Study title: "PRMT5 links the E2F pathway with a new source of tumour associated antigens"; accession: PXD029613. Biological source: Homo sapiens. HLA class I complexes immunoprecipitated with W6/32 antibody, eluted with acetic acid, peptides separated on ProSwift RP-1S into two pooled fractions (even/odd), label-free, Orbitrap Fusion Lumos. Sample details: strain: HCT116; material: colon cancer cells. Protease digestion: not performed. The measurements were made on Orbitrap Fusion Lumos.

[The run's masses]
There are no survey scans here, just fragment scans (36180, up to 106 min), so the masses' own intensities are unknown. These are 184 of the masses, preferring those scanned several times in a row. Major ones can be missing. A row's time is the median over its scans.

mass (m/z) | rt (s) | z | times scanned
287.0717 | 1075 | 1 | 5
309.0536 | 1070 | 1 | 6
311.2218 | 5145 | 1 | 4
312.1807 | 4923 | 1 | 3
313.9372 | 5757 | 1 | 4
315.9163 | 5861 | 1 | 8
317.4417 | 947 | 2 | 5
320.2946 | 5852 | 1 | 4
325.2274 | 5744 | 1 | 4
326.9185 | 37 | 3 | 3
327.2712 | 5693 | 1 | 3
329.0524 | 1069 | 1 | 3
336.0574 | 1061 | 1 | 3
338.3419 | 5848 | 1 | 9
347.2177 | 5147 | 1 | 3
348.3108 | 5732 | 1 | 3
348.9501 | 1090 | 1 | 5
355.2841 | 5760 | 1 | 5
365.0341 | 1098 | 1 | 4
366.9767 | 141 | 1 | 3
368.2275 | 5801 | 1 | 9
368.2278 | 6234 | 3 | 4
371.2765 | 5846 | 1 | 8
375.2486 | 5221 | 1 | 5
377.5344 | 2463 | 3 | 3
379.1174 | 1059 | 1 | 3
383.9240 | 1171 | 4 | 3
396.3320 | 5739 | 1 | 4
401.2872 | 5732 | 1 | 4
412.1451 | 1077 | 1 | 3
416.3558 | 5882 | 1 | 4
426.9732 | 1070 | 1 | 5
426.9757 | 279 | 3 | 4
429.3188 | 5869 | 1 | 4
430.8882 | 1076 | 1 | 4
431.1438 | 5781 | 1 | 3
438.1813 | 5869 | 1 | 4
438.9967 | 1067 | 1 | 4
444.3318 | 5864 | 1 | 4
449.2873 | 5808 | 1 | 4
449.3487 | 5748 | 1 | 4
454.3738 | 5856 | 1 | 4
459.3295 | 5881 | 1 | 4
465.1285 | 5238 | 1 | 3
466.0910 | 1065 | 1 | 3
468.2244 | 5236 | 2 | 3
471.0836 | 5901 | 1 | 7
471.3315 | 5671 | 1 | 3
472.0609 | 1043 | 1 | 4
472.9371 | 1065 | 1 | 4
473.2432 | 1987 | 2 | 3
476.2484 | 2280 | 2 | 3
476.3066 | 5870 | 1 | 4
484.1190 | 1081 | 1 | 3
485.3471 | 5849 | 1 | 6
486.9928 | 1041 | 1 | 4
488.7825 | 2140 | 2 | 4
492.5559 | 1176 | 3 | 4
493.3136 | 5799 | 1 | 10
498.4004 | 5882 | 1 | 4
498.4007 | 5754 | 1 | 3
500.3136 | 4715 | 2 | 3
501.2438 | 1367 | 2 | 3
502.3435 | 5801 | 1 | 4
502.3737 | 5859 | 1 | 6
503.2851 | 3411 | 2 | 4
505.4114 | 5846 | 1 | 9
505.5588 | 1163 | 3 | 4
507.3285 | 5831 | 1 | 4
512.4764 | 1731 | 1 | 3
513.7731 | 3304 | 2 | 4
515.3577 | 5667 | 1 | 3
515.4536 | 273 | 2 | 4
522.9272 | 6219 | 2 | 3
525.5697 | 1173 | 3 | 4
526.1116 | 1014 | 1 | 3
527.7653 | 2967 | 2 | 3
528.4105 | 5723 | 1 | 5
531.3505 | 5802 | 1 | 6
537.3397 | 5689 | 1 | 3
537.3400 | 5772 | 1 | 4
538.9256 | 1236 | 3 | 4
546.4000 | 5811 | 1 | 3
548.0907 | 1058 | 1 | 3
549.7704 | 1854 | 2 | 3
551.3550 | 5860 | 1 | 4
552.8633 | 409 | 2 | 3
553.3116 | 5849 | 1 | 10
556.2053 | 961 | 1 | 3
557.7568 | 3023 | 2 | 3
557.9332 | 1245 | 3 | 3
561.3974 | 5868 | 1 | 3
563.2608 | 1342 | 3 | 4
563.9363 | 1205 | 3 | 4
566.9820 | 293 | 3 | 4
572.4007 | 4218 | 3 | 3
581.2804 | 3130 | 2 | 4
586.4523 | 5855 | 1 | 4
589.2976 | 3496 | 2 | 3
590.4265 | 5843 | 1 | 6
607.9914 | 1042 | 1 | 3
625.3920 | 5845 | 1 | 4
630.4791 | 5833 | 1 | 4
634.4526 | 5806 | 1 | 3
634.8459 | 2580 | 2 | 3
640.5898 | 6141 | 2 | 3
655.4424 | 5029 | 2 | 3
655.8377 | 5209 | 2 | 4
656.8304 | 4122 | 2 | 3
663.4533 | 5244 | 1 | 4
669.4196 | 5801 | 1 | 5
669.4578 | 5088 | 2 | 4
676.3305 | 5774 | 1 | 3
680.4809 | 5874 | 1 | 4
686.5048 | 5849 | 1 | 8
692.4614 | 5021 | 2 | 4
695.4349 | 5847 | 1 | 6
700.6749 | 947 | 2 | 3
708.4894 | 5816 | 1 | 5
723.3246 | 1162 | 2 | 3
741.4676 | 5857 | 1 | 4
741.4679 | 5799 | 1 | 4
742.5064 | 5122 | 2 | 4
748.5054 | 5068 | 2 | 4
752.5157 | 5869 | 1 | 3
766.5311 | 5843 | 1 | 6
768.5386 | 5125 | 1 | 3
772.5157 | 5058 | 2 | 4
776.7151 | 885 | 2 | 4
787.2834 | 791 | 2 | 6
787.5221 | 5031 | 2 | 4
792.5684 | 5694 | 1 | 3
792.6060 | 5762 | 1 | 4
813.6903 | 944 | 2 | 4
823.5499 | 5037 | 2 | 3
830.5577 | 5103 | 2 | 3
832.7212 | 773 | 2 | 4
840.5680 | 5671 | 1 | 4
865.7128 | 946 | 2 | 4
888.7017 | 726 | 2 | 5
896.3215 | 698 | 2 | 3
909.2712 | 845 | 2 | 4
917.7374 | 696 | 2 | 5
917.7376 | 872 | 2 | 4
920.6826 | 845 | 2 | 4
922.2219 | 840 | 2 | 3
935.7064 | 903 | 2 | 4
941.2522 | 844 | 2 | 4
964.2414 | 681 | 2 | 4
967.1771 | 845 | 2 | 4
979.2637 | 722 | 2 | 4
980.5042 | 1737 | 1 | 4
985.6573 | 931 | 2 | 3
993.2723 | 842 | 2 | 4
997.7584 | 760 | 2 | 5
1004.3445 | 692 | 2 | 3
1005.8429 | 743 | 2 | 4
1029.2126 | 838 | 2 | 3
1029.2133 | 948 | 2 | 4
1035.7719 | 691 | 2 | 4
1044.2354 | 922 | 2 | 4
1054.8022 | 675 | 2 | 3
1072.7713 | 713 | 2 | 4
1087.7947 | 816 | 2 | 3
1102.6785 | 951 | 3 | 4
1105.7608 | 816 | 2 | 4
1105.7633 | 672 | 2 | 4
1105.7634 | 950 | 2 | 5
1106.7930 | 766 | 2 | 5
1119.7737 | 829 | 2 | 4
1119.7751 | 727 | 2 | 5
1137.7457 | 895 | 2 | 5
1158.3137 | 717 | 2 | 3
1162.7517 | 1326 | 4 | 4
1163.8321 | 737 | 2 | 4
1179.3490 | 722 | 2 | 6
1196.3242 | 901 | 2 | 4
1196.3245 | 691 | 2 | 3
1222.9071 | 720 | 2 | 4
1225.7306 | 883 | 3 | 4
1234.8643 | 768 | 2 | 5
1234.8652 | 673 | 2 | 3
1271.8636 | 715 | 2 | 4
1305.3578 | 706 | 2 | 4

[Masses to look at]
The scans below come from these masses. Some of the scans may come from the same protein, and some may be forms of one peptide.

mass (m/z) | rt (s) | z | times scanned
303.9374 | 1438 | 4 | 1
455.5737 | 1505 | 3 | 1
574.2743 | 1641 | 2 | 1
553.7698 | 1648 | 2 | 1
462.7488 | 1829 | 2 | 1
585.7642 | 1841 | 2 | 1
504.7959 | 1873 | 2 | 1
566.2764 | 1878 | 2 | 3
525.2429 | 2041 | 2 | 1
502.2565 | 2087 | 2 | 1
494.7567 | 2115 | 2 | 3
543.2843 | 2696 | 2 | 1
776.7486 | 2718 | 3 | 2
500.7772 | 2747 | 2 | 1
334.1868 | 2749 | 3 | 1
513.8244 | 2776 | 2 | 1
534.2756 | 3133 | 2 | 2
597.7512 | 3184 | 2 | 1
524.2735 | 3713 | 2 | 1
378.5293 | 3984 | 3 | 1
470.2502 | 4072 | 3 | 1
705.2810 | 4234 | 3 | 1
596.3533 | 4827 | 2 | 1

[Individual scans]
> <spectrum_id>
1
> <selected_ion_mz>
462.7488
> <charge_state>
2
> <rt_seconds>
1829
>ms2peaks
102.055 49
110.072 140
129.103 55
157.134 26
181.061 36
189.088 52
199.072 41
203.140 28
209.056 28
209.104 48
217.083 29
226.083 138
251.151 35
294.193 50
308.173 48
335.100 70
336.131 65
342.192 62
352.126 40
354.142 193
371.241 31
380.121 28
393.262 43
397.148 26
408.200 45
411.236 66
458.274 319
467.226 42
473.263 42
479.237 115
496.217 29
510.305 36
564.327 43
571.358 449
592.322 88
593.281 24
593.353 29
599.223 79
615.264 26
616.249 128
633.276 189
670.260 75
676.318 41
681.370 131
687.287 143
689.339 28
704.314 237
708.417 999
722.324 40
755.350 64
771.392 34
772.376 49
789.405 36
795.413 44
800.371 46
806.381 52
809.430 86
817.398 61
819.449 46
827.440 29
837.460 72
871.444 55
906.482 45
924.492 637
Interpreted peaks: 371.241 = y3+ +VRP, 458.274 = y4+ +S, 571.358 = y5+ +L, 708.417 = y6+ +H, 837.460 = y7+ +E, 217.083 = b2+ +SE, 354.142 = b3+ +H, 467.226 = b4+ +L, 809.430 = b7+ +SVR, 819.449 = y7-H2O+, 199.072 = b2-H2O+, 336.131 = b3-H2O+, 189.088 = a2+, 924.492 = p+, 251.151 = int. HL, 102.055 = Imm-E, 110.072 = Imm-H
First choice: SEHLSVRP, 0.99
Protein: Small ribosomal subunit protein mS23 (MRPS23, Q9Y3D9)

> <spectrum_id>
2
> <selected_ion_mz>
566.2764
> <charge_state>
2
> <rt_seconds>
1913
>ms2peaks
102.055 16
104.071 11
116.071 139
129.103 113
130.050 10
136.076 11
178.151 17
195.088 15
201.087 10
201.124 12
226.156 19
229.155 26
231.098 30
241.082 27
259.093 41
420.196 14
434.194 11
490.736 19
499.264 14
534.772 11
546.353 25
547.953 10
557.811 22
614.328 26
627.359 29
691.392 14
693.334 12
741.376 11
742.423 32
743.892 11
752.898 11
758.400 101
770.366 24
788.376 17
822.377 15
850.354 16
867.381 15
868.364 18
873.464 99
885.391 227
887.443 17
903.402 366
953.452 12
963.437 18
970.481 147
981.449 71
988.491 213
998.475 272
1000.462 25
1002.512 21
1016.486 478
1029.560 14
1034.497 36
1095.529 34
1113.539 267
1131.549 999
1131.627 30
Interpreted peaks: 116.071 = y1+ +P, 229.155 = y2+ +L, 614.328 = y5+ +RND, 742.423 = y6+ +K, 873.464 = y7+ +M, 1002.512 = y8+ +E, 259.093 = b2+ +EE, 788.376 = b6+, 903.402 = b7+ +D, 1016.486 = b8+ +L, 241.082 = b2-H2O+, 770.366 = b6-H2O+, 885.391 = b7-H2O+, 998.475 = b8-H2O+, 102.055 = a1+, 231.098 = a2+, 988.491 = a8+, 1131.549 = p+, 499.264 = int. RNDL
First choice: EEMKRNDLP, 0.99
Protein: eIF5-mimic protein 1 (BZW2, Q9Y6E2)

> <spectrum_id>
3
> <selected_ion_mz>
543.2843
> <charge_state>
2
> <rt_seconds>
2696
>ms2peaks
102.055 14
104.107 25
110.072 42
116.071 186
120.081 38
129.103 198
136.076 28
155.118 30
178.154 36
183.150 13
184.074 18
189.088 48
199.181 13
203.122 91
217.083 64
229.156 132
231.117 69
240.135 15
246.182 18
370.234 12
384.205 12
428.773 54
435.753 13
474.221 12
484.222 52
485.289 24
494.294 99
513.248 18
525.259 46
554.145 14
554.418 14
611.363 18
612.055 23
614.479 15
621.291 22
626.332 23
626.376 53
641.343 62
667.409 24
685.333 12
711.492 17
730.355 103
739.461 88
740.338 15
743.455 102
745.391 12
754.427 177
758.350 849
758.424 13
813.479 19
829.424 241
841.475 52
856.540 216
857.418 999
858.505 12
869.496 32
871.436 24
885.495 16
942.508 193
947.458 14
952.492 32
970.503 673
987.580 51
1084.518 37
Interpreted peaks: 116.071 = y1+ +P, 229.156 = y2+ +L, 869.496 = y7+, 217.083 = b2+ +SE, 474.221 = b4+ +KE, 621.291 = b5+ +F, 758.350 = b6+ +H, 857.418 = b7+ +V, 970.503 = b8+ +L, 740.338 = b6-H2O+, 952.492 = b8-H2O+, 189.088 = a2+, 730.355 = a6+, 829.424 = a7+, 942.508 = a8+, 384.205 = int. FHV, 513.248 = int. EFHV, 102.055 = Imm-E, 110.072 = Imm-H, 120.081 = Imm-F
First choice: SEKEFHVLP, 0.99
Protein: Protein odr-4 homolog (ODR4, Q5SWX8)
Probably mixed in: VMLGGRNIKV, 2+, precursor 543.83. Ions: 231.117 = b2+, 246.182 = y2+, 743.455 = y7+, 841.475 = b8+, 856.540 = y8+, 987.580 = y9+

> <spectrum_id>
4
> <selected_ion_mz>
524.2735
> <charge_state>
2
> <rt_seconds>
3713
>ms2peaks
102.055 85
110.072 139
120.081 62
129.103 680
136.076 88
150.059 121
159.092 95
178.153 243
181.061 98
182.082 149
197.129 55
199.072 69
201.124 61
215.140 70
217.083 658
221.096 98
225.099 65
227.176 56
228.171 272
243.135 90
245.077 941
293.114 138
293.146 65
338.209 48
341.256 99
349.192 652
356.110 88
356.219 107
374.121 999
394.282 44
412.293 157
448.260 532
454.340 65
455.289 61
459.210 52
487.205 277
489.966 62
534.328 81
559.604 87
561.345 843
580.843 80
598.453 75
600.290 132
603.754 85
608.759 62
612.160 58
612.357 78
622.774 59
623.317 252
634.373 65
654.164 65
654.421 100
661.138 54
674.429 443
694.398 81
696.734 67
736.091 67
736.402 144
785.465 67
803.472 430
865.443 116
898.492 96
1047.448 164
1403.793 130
Interpreted peaks: 150.059 = y1+ +M, 221.096 = y2+ +A, 349.192 = y3+ +K, 448.260 = y4+ +V, 561.345 = y5+ +I, 674.429 = y6+ +I, 803.472 = y7+ +E, 245.077 = b2+ +DE, 374.121 = b3+ +E, 487.205 = b4+ +I, 600.290 = b5+ +I, 898.492 = b8+ +VKA, 785.465 = y7-H2O+, 356.110 = b3-H2O+, 217.083 = a2+, 459.210 = a4+, 215.140 = int. EI-CO, 227.176 = int. II, 228.171 = int. VK, 243.135 = int. EI, 338.209 = int. EII-H2O, 341.256 = int. IVK, 356.219 = int. EII, 412.293 = int. IVKA, 454.340 = int. IIVK, 455.289 = int. EIIV, 102.055 = Imm-E
First choice: DEEIIVKAM, 0.99
Protein: Vacuolar fusion protein CCZ1 homolog (CCZ1, P86791)

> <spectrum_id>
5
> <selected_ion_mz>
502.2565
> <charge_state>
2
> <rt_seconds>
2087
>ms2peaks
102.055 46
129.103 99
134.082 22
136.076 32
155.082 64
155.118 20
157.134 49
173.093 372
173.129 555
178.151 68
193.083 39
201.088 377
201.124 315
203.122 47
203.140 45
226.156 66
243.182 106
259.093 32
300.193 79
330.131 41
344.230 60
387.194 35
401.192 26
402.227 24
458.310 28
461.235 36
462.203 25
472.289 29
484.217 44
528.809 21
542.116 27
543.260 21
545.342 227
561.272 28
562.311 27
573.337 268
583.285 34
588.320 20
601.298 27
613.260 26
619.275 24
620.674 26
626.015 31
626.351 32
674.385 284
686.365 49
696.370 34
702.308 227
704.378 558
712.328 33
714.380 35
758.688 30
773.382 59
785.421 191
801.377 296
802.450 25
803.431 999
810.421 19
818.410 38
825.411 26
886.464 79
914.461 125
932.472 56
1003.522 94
Interpreted peaks: 203.140 = y2+ +LA, 458.310 = y4+ +RV, 545.342 = y5+ +S, 674.385 = y6+ +E, 803.431 = y7+ +E, 932.472 = y8+ +E, 201.088 = b2+ +AE, 330.131 = b3+ +E, 702.308 = b6+ +ESR, 801.377 = b7+ +V, 401.192 = b7++, 914.461 = b8+ +L, 785.421 = y7-H2O+, 173.093 = a2+, 773.382 = a7+, 886.464 = a8+, 259.093 = int. EE, 102.055 = Imm-E
First choice: AEEESRVLA, 0.99
Protein: RNA 5'-monophosphate methyltransferase (BCDIN3D, Q7Z5W3)

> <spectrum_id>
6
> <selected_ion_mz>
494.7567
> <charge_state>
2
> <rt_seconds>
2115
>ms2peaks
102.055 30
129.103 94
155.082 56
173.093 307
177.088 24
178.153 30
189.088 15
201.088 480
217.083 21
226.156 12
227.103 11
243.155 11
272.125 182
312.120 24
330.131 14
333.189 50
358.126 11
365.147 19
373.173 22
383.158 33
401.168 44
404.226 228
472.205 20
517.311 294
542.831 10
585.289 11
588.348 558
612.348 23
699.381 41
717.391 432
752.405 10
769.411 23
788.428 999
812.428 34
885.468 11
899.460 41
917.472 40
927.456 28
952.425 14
Interpreted peaks: 177.088 = y2+ +SA, 333.189 = y3+ +R, 404.226 = y4+ +A, 517.311 = y5+ +L, 588.348 = y6+ +A, 717.391 = y7+ +E, 788.428 = y8+ +A, 917.472 = y9+ +E, 201.088 = b2+ +AE, 272.125 = b3+ +A, 401.168 = b4+ +E, 472.205 = b5+ +A, 585.289 = b6+ +L, 812.428 = b8+ +AR, 899.460 = b9+ +S, 699.381 = y7-H2O+, 383.158 = b4-H2O+, 173.093 = a2+, 373.173 = a4+, 312.120 = int. EAE-H2O, 330.131 = int. EAE, 102.055 = Imm-E
First choice: AEAEALARSA, 0.99
Protein: Solute carrier family 12 member 9 (SLC12A9, Q9BXP2)

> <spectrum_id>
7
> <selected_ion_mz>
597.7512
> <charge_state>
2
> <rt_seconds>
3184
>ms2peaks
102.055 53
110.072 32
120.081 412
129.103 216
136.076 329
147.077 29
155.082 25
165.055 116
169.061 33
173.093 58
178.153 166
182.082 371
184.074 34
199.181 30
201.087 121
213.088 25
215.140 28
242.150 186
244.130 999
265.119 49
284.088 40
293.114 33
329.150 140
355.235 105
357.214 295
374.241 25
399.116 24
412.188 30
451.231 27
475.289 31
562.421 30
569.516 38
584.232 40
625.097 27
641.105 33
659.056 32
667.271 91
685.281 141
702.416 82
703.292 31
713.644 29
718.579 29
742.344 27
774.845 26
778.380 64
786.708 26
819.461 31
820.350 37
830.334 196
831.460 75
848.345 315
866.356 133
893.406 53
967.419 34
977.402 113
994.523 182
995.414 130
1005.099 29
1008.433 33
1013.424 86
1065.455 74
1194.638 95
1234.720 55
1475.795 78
Interpreted peaks: 182.082 = y1+ +Y, 329.150 = y2+ +F, 778.380 = y6+, 893.406 = y7+ +D, 1008.433 = y8+ +D, 1065.455 = y9+ +G, 703.292 = b7+, 866.356 = b8+ +Y, 1013.424 = b9+ +F, 169.061 = b2-H2O+, 284.088 = b3-H2O+, 399.116 = b4-H2O+, 584.232 = b6-H2O+, 293.114 = b6-NH3++, 685.281 = b7-H2O+, 848.345 = b8-H2O+, 995.414 = b9-H2O+, 102.055 = a1+, 412.188 = int. TYF, 120.081 = Imm-F, 136.076 = Imm-Y
First choice: EGDDGKTYFY, 0.99
Protein: DNA (cytosine-5)-methyltransferase 1 (DNMT1, P26358)

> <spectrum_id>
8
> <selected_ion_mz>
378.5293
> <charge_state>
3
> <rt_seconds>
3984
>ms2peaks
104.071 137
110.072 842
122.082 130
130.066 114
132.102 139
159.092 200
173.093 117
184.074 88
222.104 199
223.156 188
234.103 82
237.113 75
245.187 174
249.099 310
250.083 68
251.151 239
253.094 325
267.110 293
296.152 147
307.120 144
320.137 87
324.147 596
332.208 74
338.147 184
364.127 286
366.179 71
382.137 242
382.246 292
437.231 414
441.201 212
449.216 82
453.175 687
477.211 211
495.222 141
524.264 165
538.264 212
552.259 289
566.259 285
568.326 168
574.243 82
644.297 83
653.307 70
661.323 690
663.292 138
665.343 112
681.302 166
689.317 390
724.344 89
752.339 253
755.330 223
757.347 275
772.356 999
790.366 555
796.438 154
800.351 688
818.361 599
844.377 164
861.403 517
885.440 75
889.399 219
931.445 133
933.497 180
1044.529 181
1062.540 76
Interpreted peaks: 132.102 = y1+ +I, 245.187 = y2+ +I, 382.246 = y3+ +H, 568.326 = y4+ +W, 796.438 = y6+ +DL, 933.497 = y7+ +H, 1062.540 = y8+ +E, 338.147 = b3+ +AEH, 453.175 = b4+ +D, 566.259 = b5+ +L, 752.339 = b6+ +W, 889.399 = b7+ +H, 1044.529 = y8-H2O+, 320.137 = b3-H2O+, 173.093 = a2+, 538.264 = a5+, 724.344 = a6+, 861.403 = a7+, 364.127 = int. EHD-H2O, 366.179 = int. HDL, 382.137 = int. EHD, 437.231 = int. LWH, 495.222 = int. EHDL, 552.259 = int. HDLW, 110.072 = Imm-H, 159.092 = Imm-W
First choice: AEHDLWHII, 0.99
Protein: Cyclin-dependent kinase 8 (CDK8, P49336) (or a close relative)

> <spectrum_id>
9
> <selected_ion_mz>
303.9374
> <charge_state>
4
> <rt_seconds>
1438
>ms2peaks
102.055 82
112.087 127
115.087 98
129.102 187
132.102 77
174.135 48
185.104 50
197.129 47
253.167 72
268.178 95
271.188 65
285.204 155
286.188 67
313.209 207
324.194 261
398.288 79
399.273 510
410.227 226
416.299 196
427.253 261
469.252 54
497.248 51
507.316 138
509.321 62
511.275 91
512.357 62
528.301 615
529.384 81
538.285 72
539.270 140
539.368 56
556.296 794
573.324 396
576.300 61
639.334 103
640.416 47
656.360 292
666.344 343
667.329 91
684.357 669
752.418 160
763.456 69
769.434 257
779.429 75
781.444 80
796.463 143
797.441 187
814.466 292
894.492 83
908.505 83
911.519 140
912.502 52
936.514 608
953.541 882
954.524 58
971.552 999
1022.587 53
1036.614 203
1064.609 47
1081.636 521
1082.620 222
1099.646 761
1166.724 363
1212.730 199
Interpreted peaks: 132.102 = y1+ +L, 416.299 = y3+ +RK, 529.384 = y4+ +I, 313.209 = b2+ +RR, 427.253 = b3+ +N, 556.296 = b4+ +E, 684.357 = b5+ +Q, 797.441 = b6+ +I, 953.541 = b7+ +R, 1081.636 = b8+ +K, 398.288 = y3-H2O+, 399.273 = y3-NH3+, 512.357 = y4-NH3+, 640.416 = y5-NH3+, 410.227 = b3-NH3+, 538.285 = b4-H2O+, 539.270 = b4-NH3+, 666.344 = b5-H2O+, 667.329 = b5-NH3+, 779.429 = b6-H2O+, 936.514 = b7-NH3+, 1064.609 = b8-NH3+, 528.301 = a4+, 656.360 = a5+, 1212.730 = p+, 285.204 = int. RK, 102.055 = Imm-E, 112.087 = Imm-R-NH3
First choice: RRNEQIRKL, 0.99
Protein: Golgin subfamily A member 1 (GOLGA1, Q92805)

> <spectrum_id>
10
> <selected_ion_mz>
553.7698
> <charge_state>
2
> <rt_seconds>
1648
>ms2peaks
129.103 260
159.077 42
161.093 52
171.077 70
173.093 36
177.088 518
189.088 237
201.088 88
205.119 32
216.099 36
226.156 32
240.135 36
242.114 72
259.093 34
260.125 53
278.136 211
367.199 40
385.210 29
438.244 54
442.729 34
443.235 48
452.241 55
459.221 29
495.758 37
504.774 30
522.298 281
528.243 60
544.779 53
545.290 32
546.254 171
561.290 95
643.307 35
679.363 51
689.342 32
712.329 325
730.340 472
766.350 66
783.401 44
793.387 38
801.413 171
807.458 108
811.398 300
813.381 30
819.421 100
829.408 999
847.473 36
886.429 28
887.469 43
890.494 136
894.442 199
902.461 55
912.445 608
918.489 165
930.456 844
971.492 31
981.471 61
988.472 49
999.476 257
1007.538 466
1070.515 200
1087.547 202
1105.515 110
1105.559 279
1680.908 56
Interpreted peaks: 177.088 = y2+ +SA, 278.136 = y3+ +T, 561.290 = y6+ +PSV, 459.221 = b4+, 546.254 = b5+ +S, 643.307 = b6+ +P, 730.340 = b7+ +S, 829.408 = b8+ +V, 930.456 = b9+ +T, 159.077 = y2-H2O+, 260.125 = y3-H2O+, 240.135 = b2-H2O+, 528.243 = b5-H2O+, 712.329 = b7-H2O+, 811.398 = b8-H2O+, 912.445 = b9-H2O+, 999.476 = b10-H2O+, 801.413 = a8+, 902.461 = a9+, 161.093 = int. TS-CO, 171.077 = int. TS-H2O, 189.088 = int. TS, 385.210 = int. PSVT
First choice: KENSSPSVTSA, 0.99
Protein: Cyclin-K (CCNK, O75909)

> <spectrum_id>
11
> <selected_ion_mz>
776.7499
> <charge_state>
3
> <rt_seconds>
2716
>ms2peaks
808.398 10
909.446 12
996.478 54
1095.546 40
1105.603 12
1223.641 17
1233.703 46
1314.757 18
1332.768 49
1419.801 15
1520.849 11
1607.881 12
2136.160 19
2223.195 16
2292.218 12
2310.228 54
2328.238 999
Interpreted peaks: no assignments
First choice: no confident match

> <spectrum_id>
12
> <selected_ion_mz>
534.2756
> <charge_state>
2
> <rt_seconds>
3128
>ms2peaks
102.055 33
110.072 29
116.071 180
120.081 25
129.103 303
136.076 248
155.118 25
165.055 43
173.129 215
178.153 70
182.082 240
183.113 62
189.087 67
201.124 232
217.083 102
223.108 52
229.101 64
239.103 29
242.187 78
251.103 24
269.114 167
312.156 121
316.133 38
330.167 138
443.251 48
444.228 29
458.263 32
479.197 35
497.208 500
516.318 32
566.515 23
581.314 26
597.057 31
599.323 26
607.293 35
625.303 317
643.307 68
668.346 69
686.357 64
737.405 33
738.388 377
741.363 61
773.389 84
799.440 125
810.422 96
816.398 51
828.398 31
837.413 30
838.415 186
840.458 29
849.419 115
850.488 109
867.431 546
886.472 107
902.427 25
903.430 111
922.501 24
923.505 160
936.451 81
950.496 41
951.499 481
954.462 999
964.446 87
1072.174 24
Interpreted peaks: 182.082 = y1+ +Y, 269.114 = y2+ +S, 497.208 = y4+ +PM, 625.303 = y5+ +K, 738.388 = y6+ +L, 867.431 = y7+ +E, 954.462 = y8+ +S, 201.124 = b2+ +LS, 330.167 = b3+ +E, 443.251 = b4+ +L, 799.440 = b7+ +KPM, 886.472 = b8+ +S, 251.103 = y2-H2O+, 479.197 = y4-H2O+, 607.293 = y5-H2O+, 849.419 = y7-H2O+, 936.451 = y8-H2O+, 183.113 = b2-H2O+, 312.156 = b3-H2O+, 173.129 = a2+, 189.087 = int. SE-CO, 217.083 = int. SE, 229.101 = int. PM, 242.187 = int. LK, 316.133 = int. PMS, 444.228 = int. KPMS, 458.263 = int. SELK, 102.055 = Imm-E, 136.076 = Imm-Y
First choice: LSELKPMSY, 0.99
Protein: Protein O-mannosyl-transferase TMTC3 (TMTC3, Q6ZXV5)

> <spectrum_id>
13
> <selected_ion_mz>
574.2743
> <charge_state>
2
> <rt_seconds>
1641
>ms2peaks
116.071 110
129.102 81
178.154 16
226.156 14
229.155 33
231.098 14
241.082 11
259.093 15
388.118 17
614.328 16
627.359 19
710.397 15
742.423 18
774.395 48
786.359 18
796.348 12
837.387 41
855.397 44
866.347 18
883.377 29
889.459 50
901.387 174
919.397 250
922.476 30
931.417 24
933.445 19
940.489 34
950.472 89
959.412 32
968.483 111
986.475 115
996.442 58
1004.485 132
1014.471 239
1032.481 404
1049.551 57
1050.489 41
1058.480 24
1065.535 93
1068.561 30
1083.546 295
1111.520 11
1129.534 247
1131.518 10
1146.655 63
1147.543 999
Compared with scan 2, this peptide measures about 16.00 Da heavier. Recurring here: scan 2's b2+, y1+, y2+, y5+ and y6+. Shifted by that mass: that scan's b7+ to 919.397, b8+ to 1032.481, y7+ to 889.459.
Interpreted peaks: 116.071 = y1+ +P, 229.155 = y2+ +L, 614.328 = y5+ +RND, 742.423 = y6+ +K, 889.459 = y7+ +M[Oxidation], 259.093 = b2+ +EE, 919.397 = b7+, 1032.481 = b8+ +L, 241.082 = b2-H2O+, 388.118 = b3-H2O+, 786.359 = b6-H2O+, 855.397 = b7-CH4SO+, 901.387 = b7-H2O+, 968.483 = b8-CH4SO+, 1014.471 = b8-H2O+, 231.098 = a2+, 1004.485 = a8+, 1147.543 = p+
First choice: EEM[Oxidation]KRNDLP, 0.99
Protein: eIF5-mimic protein 1 (BZW2, Q9Y6E2)

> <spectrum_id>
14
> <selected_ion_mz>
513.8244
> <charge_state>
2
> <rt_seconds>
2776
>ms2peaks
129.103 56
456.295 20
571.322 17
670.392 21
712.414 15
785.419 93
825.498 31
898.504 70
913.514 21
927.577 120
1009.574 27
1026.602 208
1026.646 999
Interpreted peaks: 712.414 = y6-NH3+, 825.498 = y7-NH3+, 1026.646 = p+
First choice: ALLGRLREV, 0.60; alternatively KAQRSVIKP, 0.10
More than one peptide fits the precursor and some of the fragments.
Protein: Tubulin-specific chaperone D (TBCD, Q9BTW9), if the peptide is right

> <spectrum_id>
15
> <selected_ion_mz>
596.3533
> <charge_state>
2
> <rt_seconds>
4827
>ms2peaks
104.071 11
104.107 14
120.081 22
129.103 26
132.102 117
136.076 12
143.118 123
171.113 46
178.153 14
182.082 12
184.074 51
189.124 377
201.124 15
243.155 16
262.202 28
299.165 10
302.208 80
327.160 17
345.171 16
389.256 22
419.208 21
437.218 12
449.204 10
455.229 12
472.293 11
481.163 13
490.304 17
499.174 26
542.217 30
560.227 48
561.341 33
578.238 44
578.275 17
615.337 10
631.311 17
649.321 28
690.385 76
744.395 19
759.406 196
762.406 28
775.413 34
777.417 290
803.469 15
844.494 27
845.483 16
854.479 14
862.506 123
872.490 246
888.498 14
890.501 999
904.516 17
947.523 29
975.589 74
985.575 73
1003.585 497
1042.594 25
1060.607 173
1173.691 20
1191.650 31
Interpreted peaks: 132.102 = y1+ +L, 189.124 = y2+ +G, 302.208 = y3+ +I, 389.256 = b3+ +KLF, 490.304 = b4+ +T, 561.341 = b5+ +A, 690.385 = b6+ +E, 777.417 = b7+ +S, 890.501 = b8+ +L, 1003.585 = b9+ +I, 1060.607 = b10+ +G, 171.113 = y2-H2O+, 472.293 = b4-H2O+, 759.406 = b7-H2O+, 872.490 = b8-H2O+, 985.575 = b9-H2O+, 1042.594 = b10-H2O+, 862.506 = a8+, 975.589 = a9+, 201.124 = int. SL, 449.204 = int. FTAE, 120.081 = Imm-F
First choice: KLFTAESLIGL, 0.99
Protein: Coatomer subunit delta (ARCN1, P48444)

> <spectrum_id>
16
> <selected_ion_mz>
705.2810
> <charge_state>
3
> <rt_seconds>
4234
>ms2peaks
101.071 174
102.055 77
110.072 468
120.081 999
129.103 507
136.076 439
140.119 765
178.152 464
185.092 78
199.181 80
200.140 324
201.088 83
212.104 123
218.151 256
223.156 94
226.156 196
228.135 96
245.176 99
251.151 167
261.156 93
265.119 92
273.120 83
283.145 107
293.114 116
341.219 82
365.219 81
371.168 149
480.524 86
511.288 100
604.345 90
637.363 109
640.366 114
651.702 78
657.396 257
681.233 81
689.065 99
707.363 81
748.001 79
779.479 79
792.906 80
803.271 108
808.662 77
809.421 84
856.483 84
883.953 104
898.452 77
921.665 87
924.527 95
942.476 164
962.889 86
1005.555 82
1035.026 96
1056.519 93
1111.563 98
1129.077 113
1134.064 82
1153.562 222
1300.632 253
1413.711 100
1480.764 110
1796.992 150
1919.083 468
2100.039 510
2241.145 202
Interpreted peaks: no assignments
First choice: not identified

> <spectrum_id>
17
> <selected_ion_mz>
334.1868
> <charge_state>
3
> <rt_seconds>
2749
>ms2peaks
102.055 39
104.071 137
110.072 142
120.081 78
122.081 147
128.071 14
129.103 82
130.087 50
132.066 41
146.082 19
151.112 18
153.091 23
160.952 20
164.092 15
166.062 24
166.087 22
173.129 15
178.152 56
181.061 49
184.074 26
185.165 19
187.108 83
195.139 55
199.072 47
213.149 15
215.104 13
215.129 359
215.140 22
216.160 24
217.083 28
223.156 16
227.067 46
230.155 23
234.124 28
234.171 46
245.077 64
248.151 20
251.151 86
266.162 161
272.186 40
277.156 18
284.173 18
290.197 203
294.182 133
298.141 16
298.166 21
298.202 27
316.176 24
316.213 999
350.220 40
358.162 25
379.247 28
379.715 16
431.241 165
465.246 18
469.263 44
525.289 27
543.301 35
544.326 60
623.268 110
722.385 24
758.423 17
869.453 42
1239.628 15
Interpreted peaks: 166.087 = y1+ +F, 294.182 = y2+ +K, 431.241 = y3+ +H, 544.326 = y4+ +I, 758.423 = y6+ +DV, 379.715 = y6++, 358.162 = b3+ +IED, 277.156 = y2-NH3+, 869.453 = y7-H2O+, 215.140 = a2+, 102.055 = Imm-E, 110.072 = Imm-H, 120.081 = Imm-F
First choice: IEDVIHKF, 0.99
Protein: Disks large-associated protein 5 (DLGAP5, Q15398)

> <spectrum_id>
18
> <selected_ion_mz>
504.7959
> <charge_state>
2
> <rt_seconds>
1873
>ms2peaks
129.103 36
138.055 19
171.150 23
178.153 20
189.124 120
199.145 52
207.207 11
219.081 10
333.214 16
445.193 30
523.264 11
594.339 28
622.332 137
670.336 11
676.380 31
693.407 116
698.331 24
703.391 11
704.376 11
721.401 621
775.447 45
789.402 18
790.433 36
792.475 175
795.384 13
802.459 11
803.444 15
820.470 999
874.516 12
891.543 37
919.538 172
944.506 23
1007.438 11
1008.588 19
Interpreted peaks: 189.124 = y2+ +VA, 523.264 = b4+, 622.332 = b5+ +V, 721.401 = b6+ +V, 820.470 = b7+ +V, 919.538 = b8+ +V, 703.391 = b6-H2O+, 704.376 = b6-NH3+, 802.459 = b7-H2O+, 803.444 = b7-NH3+, 594.339 = a5+, 693.407 = a6+, 792.475 = a7+, 891.543 = a8+, 1008.588 = p+, 171.150 = int. VV-CO, 199.145 = int. VV
First choice: KEHQVVVVA, 0.99
Protein: Probable ATP-dependent RNA helicase DHX34 (DHX34, Q14147)

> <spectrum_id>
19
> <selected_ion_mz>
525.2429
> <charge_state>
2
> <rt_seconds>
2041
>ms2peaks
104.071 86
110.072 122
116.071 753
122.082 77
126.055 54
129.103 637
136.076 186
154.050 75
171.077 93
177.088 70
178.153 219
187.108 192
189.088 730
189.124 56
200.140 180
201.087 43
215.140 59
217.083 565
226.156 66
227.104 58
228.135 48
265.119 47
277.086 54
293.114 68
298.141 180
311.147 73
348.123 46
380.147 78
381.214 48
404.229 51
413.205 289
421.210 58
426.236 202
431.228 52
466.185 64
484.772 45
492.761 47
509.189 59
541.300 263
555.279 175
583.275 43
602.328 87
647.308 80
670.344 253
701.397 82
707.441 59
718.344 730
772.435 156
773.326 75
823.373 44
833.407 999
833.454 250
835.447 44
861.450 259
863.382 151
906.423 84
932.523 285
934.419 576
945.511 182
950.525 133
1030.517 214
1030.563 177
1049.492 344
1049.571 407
Interpreted peaks: 116.071 = y1+ +P, 187.108 = y2+ +A, 413.205 = y4+ +PE, 541.300 = y5+ +K, 670.344 = y6+ +E, 833.407 = y7+ +Y, 217.083 = b2+ +SE, 380.147 = b3+ +Y, 509.189 = b4+ +E, 863.382 = b7+ +KPE, 934.419 = b8+ +A, 298.141 = y3-H2O+, 189.088 = a2+, 906.423 = a8+, 201.087 = int. EA, 226.156 = int. KP, 227.104 = int. PE, 265.119 = int. EY-CO, 293.114 = int. EY, 421.210 = int. YEK, 426.236 = int. KPEA, 136.076 = Imm-Y
First choice: SEYEKPEAP, 0.99
Protein: Bifunctional 3'-phosphoadenosine 5'-phosphosulfate synthase 1 (PAPSS1, O43252)

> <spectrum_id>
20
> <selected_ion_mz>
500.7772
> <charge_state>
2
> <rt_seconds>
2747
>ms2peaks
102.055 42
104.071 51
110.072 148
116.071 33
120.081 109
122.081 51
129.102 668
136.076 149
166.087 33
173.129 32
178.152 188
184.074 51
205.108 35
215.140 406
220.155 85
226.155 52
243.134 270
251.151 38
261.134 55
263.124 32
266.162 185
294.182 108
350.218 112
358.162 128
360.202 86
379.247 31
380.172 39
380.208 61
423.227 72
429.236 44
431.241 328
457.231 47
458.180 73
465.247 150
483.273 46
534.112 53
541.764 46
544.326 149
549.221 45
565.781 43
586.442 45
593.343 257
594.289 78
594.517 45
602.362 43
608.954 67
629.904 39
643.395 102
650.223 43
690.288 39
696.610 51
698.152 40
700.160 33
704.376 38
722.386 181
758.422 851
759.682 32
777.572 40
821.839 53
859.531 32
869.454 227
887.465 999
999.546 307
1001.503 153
The same neutral mass as scan 17, at another charge and at about the same time. The peaks in common include that scan's b3+, y1+, y2+, y3+, y4+ and y6+.
Interpreted peaks: 166.087 = y1+ +F, 294.182 = y2+ +K, 431.241 = y3+ +H, 544.326 = y4+ +I, 643.395 = y5+ +V, 758.422 = y6+ +D, 887.465 = y7+ +E, 243.134 = b2+ +IE, 358.162 = b3+ +D, 457.231 = b4+ +V, 869.454 = y7-H2O+, 215.140 = a2+, 429.236 = a4+, 251.151 = int. IH, 266.162 = int. HK, 350.218 = int. VIH, 379.247 = int. IHK, 465.247 = int. DVIH, 102.055 = Imm-E, 110.072 = Imm-H, 120.081 = Imm-F
First choice: IEDVIHKF, 0.99
Protein: Disks large-associated protein 5 (DLGAP5, Q15398)

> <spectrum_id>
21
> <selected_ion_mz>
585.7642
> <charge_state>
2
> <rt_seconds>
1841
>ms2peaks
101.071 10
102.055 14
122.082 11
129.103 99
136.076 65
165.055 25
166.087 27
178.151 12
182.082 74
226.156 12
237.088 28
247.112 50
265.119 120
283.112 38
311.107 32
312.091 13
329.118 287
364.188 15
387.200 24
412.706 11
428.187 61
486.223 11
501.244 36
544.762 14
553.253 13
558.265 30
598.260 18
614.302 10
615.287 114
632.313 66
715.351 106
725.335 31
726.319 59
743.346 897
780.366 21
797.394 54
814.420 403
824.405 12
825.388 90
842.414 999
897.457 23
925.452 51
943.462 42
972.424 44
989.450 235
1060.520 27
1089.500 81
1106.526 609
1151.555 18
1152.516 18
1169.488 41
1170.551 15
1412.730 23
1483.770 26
Interpreted peaks: 182.082 = y1+ +Y, 329.118 = y2+ +M[Oxidation], 428.187 = y3+ +V, 387.200 = b3+ +RTE, 501.244 = b4+ +N, 558.265 = b5+ +G, 615.287 = b6+ +G, 743.346 = b7+ +Q, 842.414 = b8+ +V, 989.450 = b9+ +M[Oxidation], 265.119 = y2-CH4SO+, 311.107 = y2-H2O+, 364.188 = y3-CH4SO+, 598.260 = b6-NH3+, 725.335 = b7-H2O+, 726.319 = b7-NH3+, 824.405 = b8-H2O+, 825.388 = b8-NH3+, 412.706 = b8-H2O++, 925.452 = b9-CH4SO+, 972.424 = b9-NH3+, 486.223 = b9-H2O++, 715.351 = a7+, 814.420 = a8+, 247.112 = int. VM[Oxidation], 101.071 = Imm-Q, 102.055 = Imm-E, 136.076 = Imm-Y
First choice: RTENGGQVM[Oxidation]Y, 0.99
Protein: Upstream stimulatory factor 1 (USF1, P22415)

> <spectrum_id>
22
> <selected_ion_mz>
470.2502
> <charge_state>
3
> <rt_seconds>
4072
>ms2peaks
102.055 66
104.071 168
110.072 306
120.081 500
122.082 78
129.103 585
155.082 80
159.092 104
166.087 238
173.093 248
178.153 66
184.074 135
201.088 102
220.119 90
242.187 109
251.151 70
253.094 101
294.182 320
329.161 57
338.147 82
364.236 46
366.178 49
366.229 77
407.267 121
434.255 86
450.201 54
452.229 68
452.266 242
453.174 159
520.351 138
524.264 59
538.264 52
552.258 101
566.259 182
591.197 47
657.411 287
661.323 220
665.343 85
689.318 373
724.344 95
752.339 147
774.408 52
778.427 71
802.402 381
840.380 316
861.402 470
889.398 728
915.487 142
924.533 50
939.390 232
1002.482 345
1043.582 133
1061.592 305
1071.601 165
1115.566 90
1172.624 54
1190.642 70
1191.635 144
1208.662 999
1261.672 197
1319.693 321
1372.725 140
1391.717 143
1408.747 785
Compared with scan 8, this peptide measures about 275.16 Da heavier. Shared peaks include scan 8's b3+, b4+, b5+, b6+ and b7+. Shifted by that mass: scan 8's y1+ to 407.267 (y3+ here), y2+ to 520.351 (y4+ here), y3+ to 657.411 (y5+ here), y6+ to 1071.601 (y8+ here), y7+ to 1208.662 (y9+ here).
Interpreted peaks: 166.087 = y1+ +F, 294.182 = y2+ +K, 407.267 = y3+ +I, 520.351 = y4+ +I, 657.411 = y5+ +H, 1071.601 = y8+ +DLW, 1208.662 = y9+ +H, 201.088 = b2+ +AE, 338.147 = b3+ +H, 453.174 = b4+ +D, 566.259 = b5+ +L, 752.339 = b6+ +W, 889.398 = b7+ +H, 1002.482 = b8+ +I, 1115.566 = b9+ +I, 1190.642 = y9-H2O+, 1191.635 = y9-NH3+, 1319.693 = y10-H2O+, 173.093 = a2+, 538.264 = a5+, 724.344 = a6+, 861.402 = a7+, 1408.747 = p+, 242.187 = int. IK, 251.151 = int. HI, 253.094 = int. HD, 364.236 = int. HII, 366.178 = int. HDL, 552.258 = int. HDLW, 102.055 = Imm-E, 110.072 = Imm-H, 120.081 = Imm-F, 159.092 = Imm-W
First choice: AEHDLWHIIKF, 0.99
Protein: Cyclin-dependent kinase 8 (CDK8, P49336) (or a close relative)

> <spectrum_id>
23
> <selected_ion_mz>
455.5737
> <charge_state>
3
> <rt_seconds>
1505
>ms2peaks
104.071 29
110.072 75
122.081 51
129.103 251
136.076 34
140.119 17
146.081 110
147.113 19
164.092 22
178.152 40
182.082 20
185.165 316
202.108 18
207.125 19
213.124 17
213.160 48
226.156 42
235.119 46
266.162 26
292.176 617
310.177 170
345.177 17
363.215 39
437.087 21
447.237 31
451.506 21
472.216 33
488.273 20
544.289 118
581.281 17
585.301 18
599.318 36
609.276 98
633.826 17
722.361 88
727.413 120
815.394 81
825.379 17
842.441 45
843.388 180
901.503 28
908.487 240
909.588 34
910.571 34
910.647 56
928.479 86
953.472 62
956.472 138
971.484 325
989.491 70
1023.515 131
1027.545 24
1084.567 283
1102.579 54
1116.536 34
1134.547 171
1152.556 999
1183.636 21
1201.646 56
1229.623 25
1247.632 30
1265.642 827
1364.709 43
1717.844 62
Interpreted peaks: 182.082 = y1+ +Y, 310.177 = y2+ +K, 447.237 = y3+ +H, 544.289 = y4+ +P, 908.487 = y7+ +ARH, 1023.515 = y8+ +D, 1152.556 = y9+ +E, 1265.642 = y10+ +I, 213.160 = b2+ +VI, 1183.636 = b10+, 1134.547 = y9-H2O+, 1247.632 = y10-H2O+, 185.165 = a2+, 1364.709 = p+, 207.125 = int. HP-CO, 235.119 = int. HP, 266.162 = int. HK, 363.215 = int. PHK, 472.216 = int. EDAR, 110.072 = Imm-H, 136.076 = Imm-Y
First choice: VIEDARHPHKY, 0.99
Protein: rRNA 2'-O-methyltransferase fibrillarin (FBL, P22087)

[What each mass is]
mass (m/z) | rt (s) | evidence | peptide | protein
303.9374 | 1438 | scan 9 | RRNEQIRKL | GOLGA1
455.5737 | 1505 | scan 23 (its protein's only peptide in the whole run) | VIEDARHPHKY | FBL (rests on one peptide)
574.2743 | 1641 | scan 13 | EEM[Oxidation]KRNDLP | BZW2
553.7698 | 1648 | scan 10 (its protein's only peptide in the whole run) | KENSSPSVTSA | CCNK (rests on one peptide)
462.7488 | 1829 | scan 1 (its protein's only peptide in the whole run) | SEHLSVRP | MRPS23 (rests on one peptide)
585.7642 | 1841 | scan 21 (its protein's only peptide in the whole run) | RTENGGQVM[Oxidation]Y | USF1 (rests on one peptide)
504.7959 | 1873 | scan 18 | KEHQVVVVA | DHX34
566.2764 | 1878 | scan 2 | EEMKRNDLP | BZW2
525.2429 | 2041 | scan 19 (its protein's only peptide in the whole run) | SEYEKPEAP | PAPSS1 (rests on one peptide)
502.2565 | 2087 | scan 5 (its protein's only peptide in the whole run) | AEEESRVLA | BCDIN3D (rests on one peptide)
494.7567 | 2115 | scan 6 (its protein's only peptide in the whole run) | AEAEALARSA | SLC12A9 (rests on one peptide)
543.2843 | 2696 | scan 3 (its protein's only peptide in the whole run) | SEKEFHVLP | ODR4 (rests on one peptide)
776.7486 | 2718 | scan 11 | no label | -
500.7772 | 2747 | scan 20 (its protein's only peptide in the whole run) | IEDVIHKF | DLGAP5 (rests on one peptide)
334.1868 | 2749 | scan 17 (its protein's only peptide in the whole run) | IEDVIHKF | DLGAP5 (rests on one peptide)
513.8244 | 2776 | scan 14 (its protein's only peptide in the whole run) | ALLGRLREV (uncertain) | TBCD, if the peptide is right (rests on one peptide)
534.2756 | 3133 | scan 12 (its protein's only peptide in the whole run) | LSELKPMSY | TMTC3 (rests on one peptide)
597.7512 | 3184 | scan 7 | EGDDGKTYFY | DNMT1
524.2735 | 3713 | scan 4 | DEEIIVKAM | CCZ1
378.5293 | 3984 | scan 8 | AEHDLWHII | CDK8 (or a close relative)
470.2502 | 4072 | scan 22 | AEHDLWHIIKF | CDK8 (or a close relative)
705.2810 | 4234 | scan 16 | no label | -
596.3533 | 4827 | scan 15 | KLFTAESLIGL | ARCN1

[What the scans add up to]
- Scans 8 and 22: 2 peptides of Cyclin-dependent kinase 8 (CDK8, P49336). These scans cover residues 100-110 of its 464 residues. Each could also come from a close relative.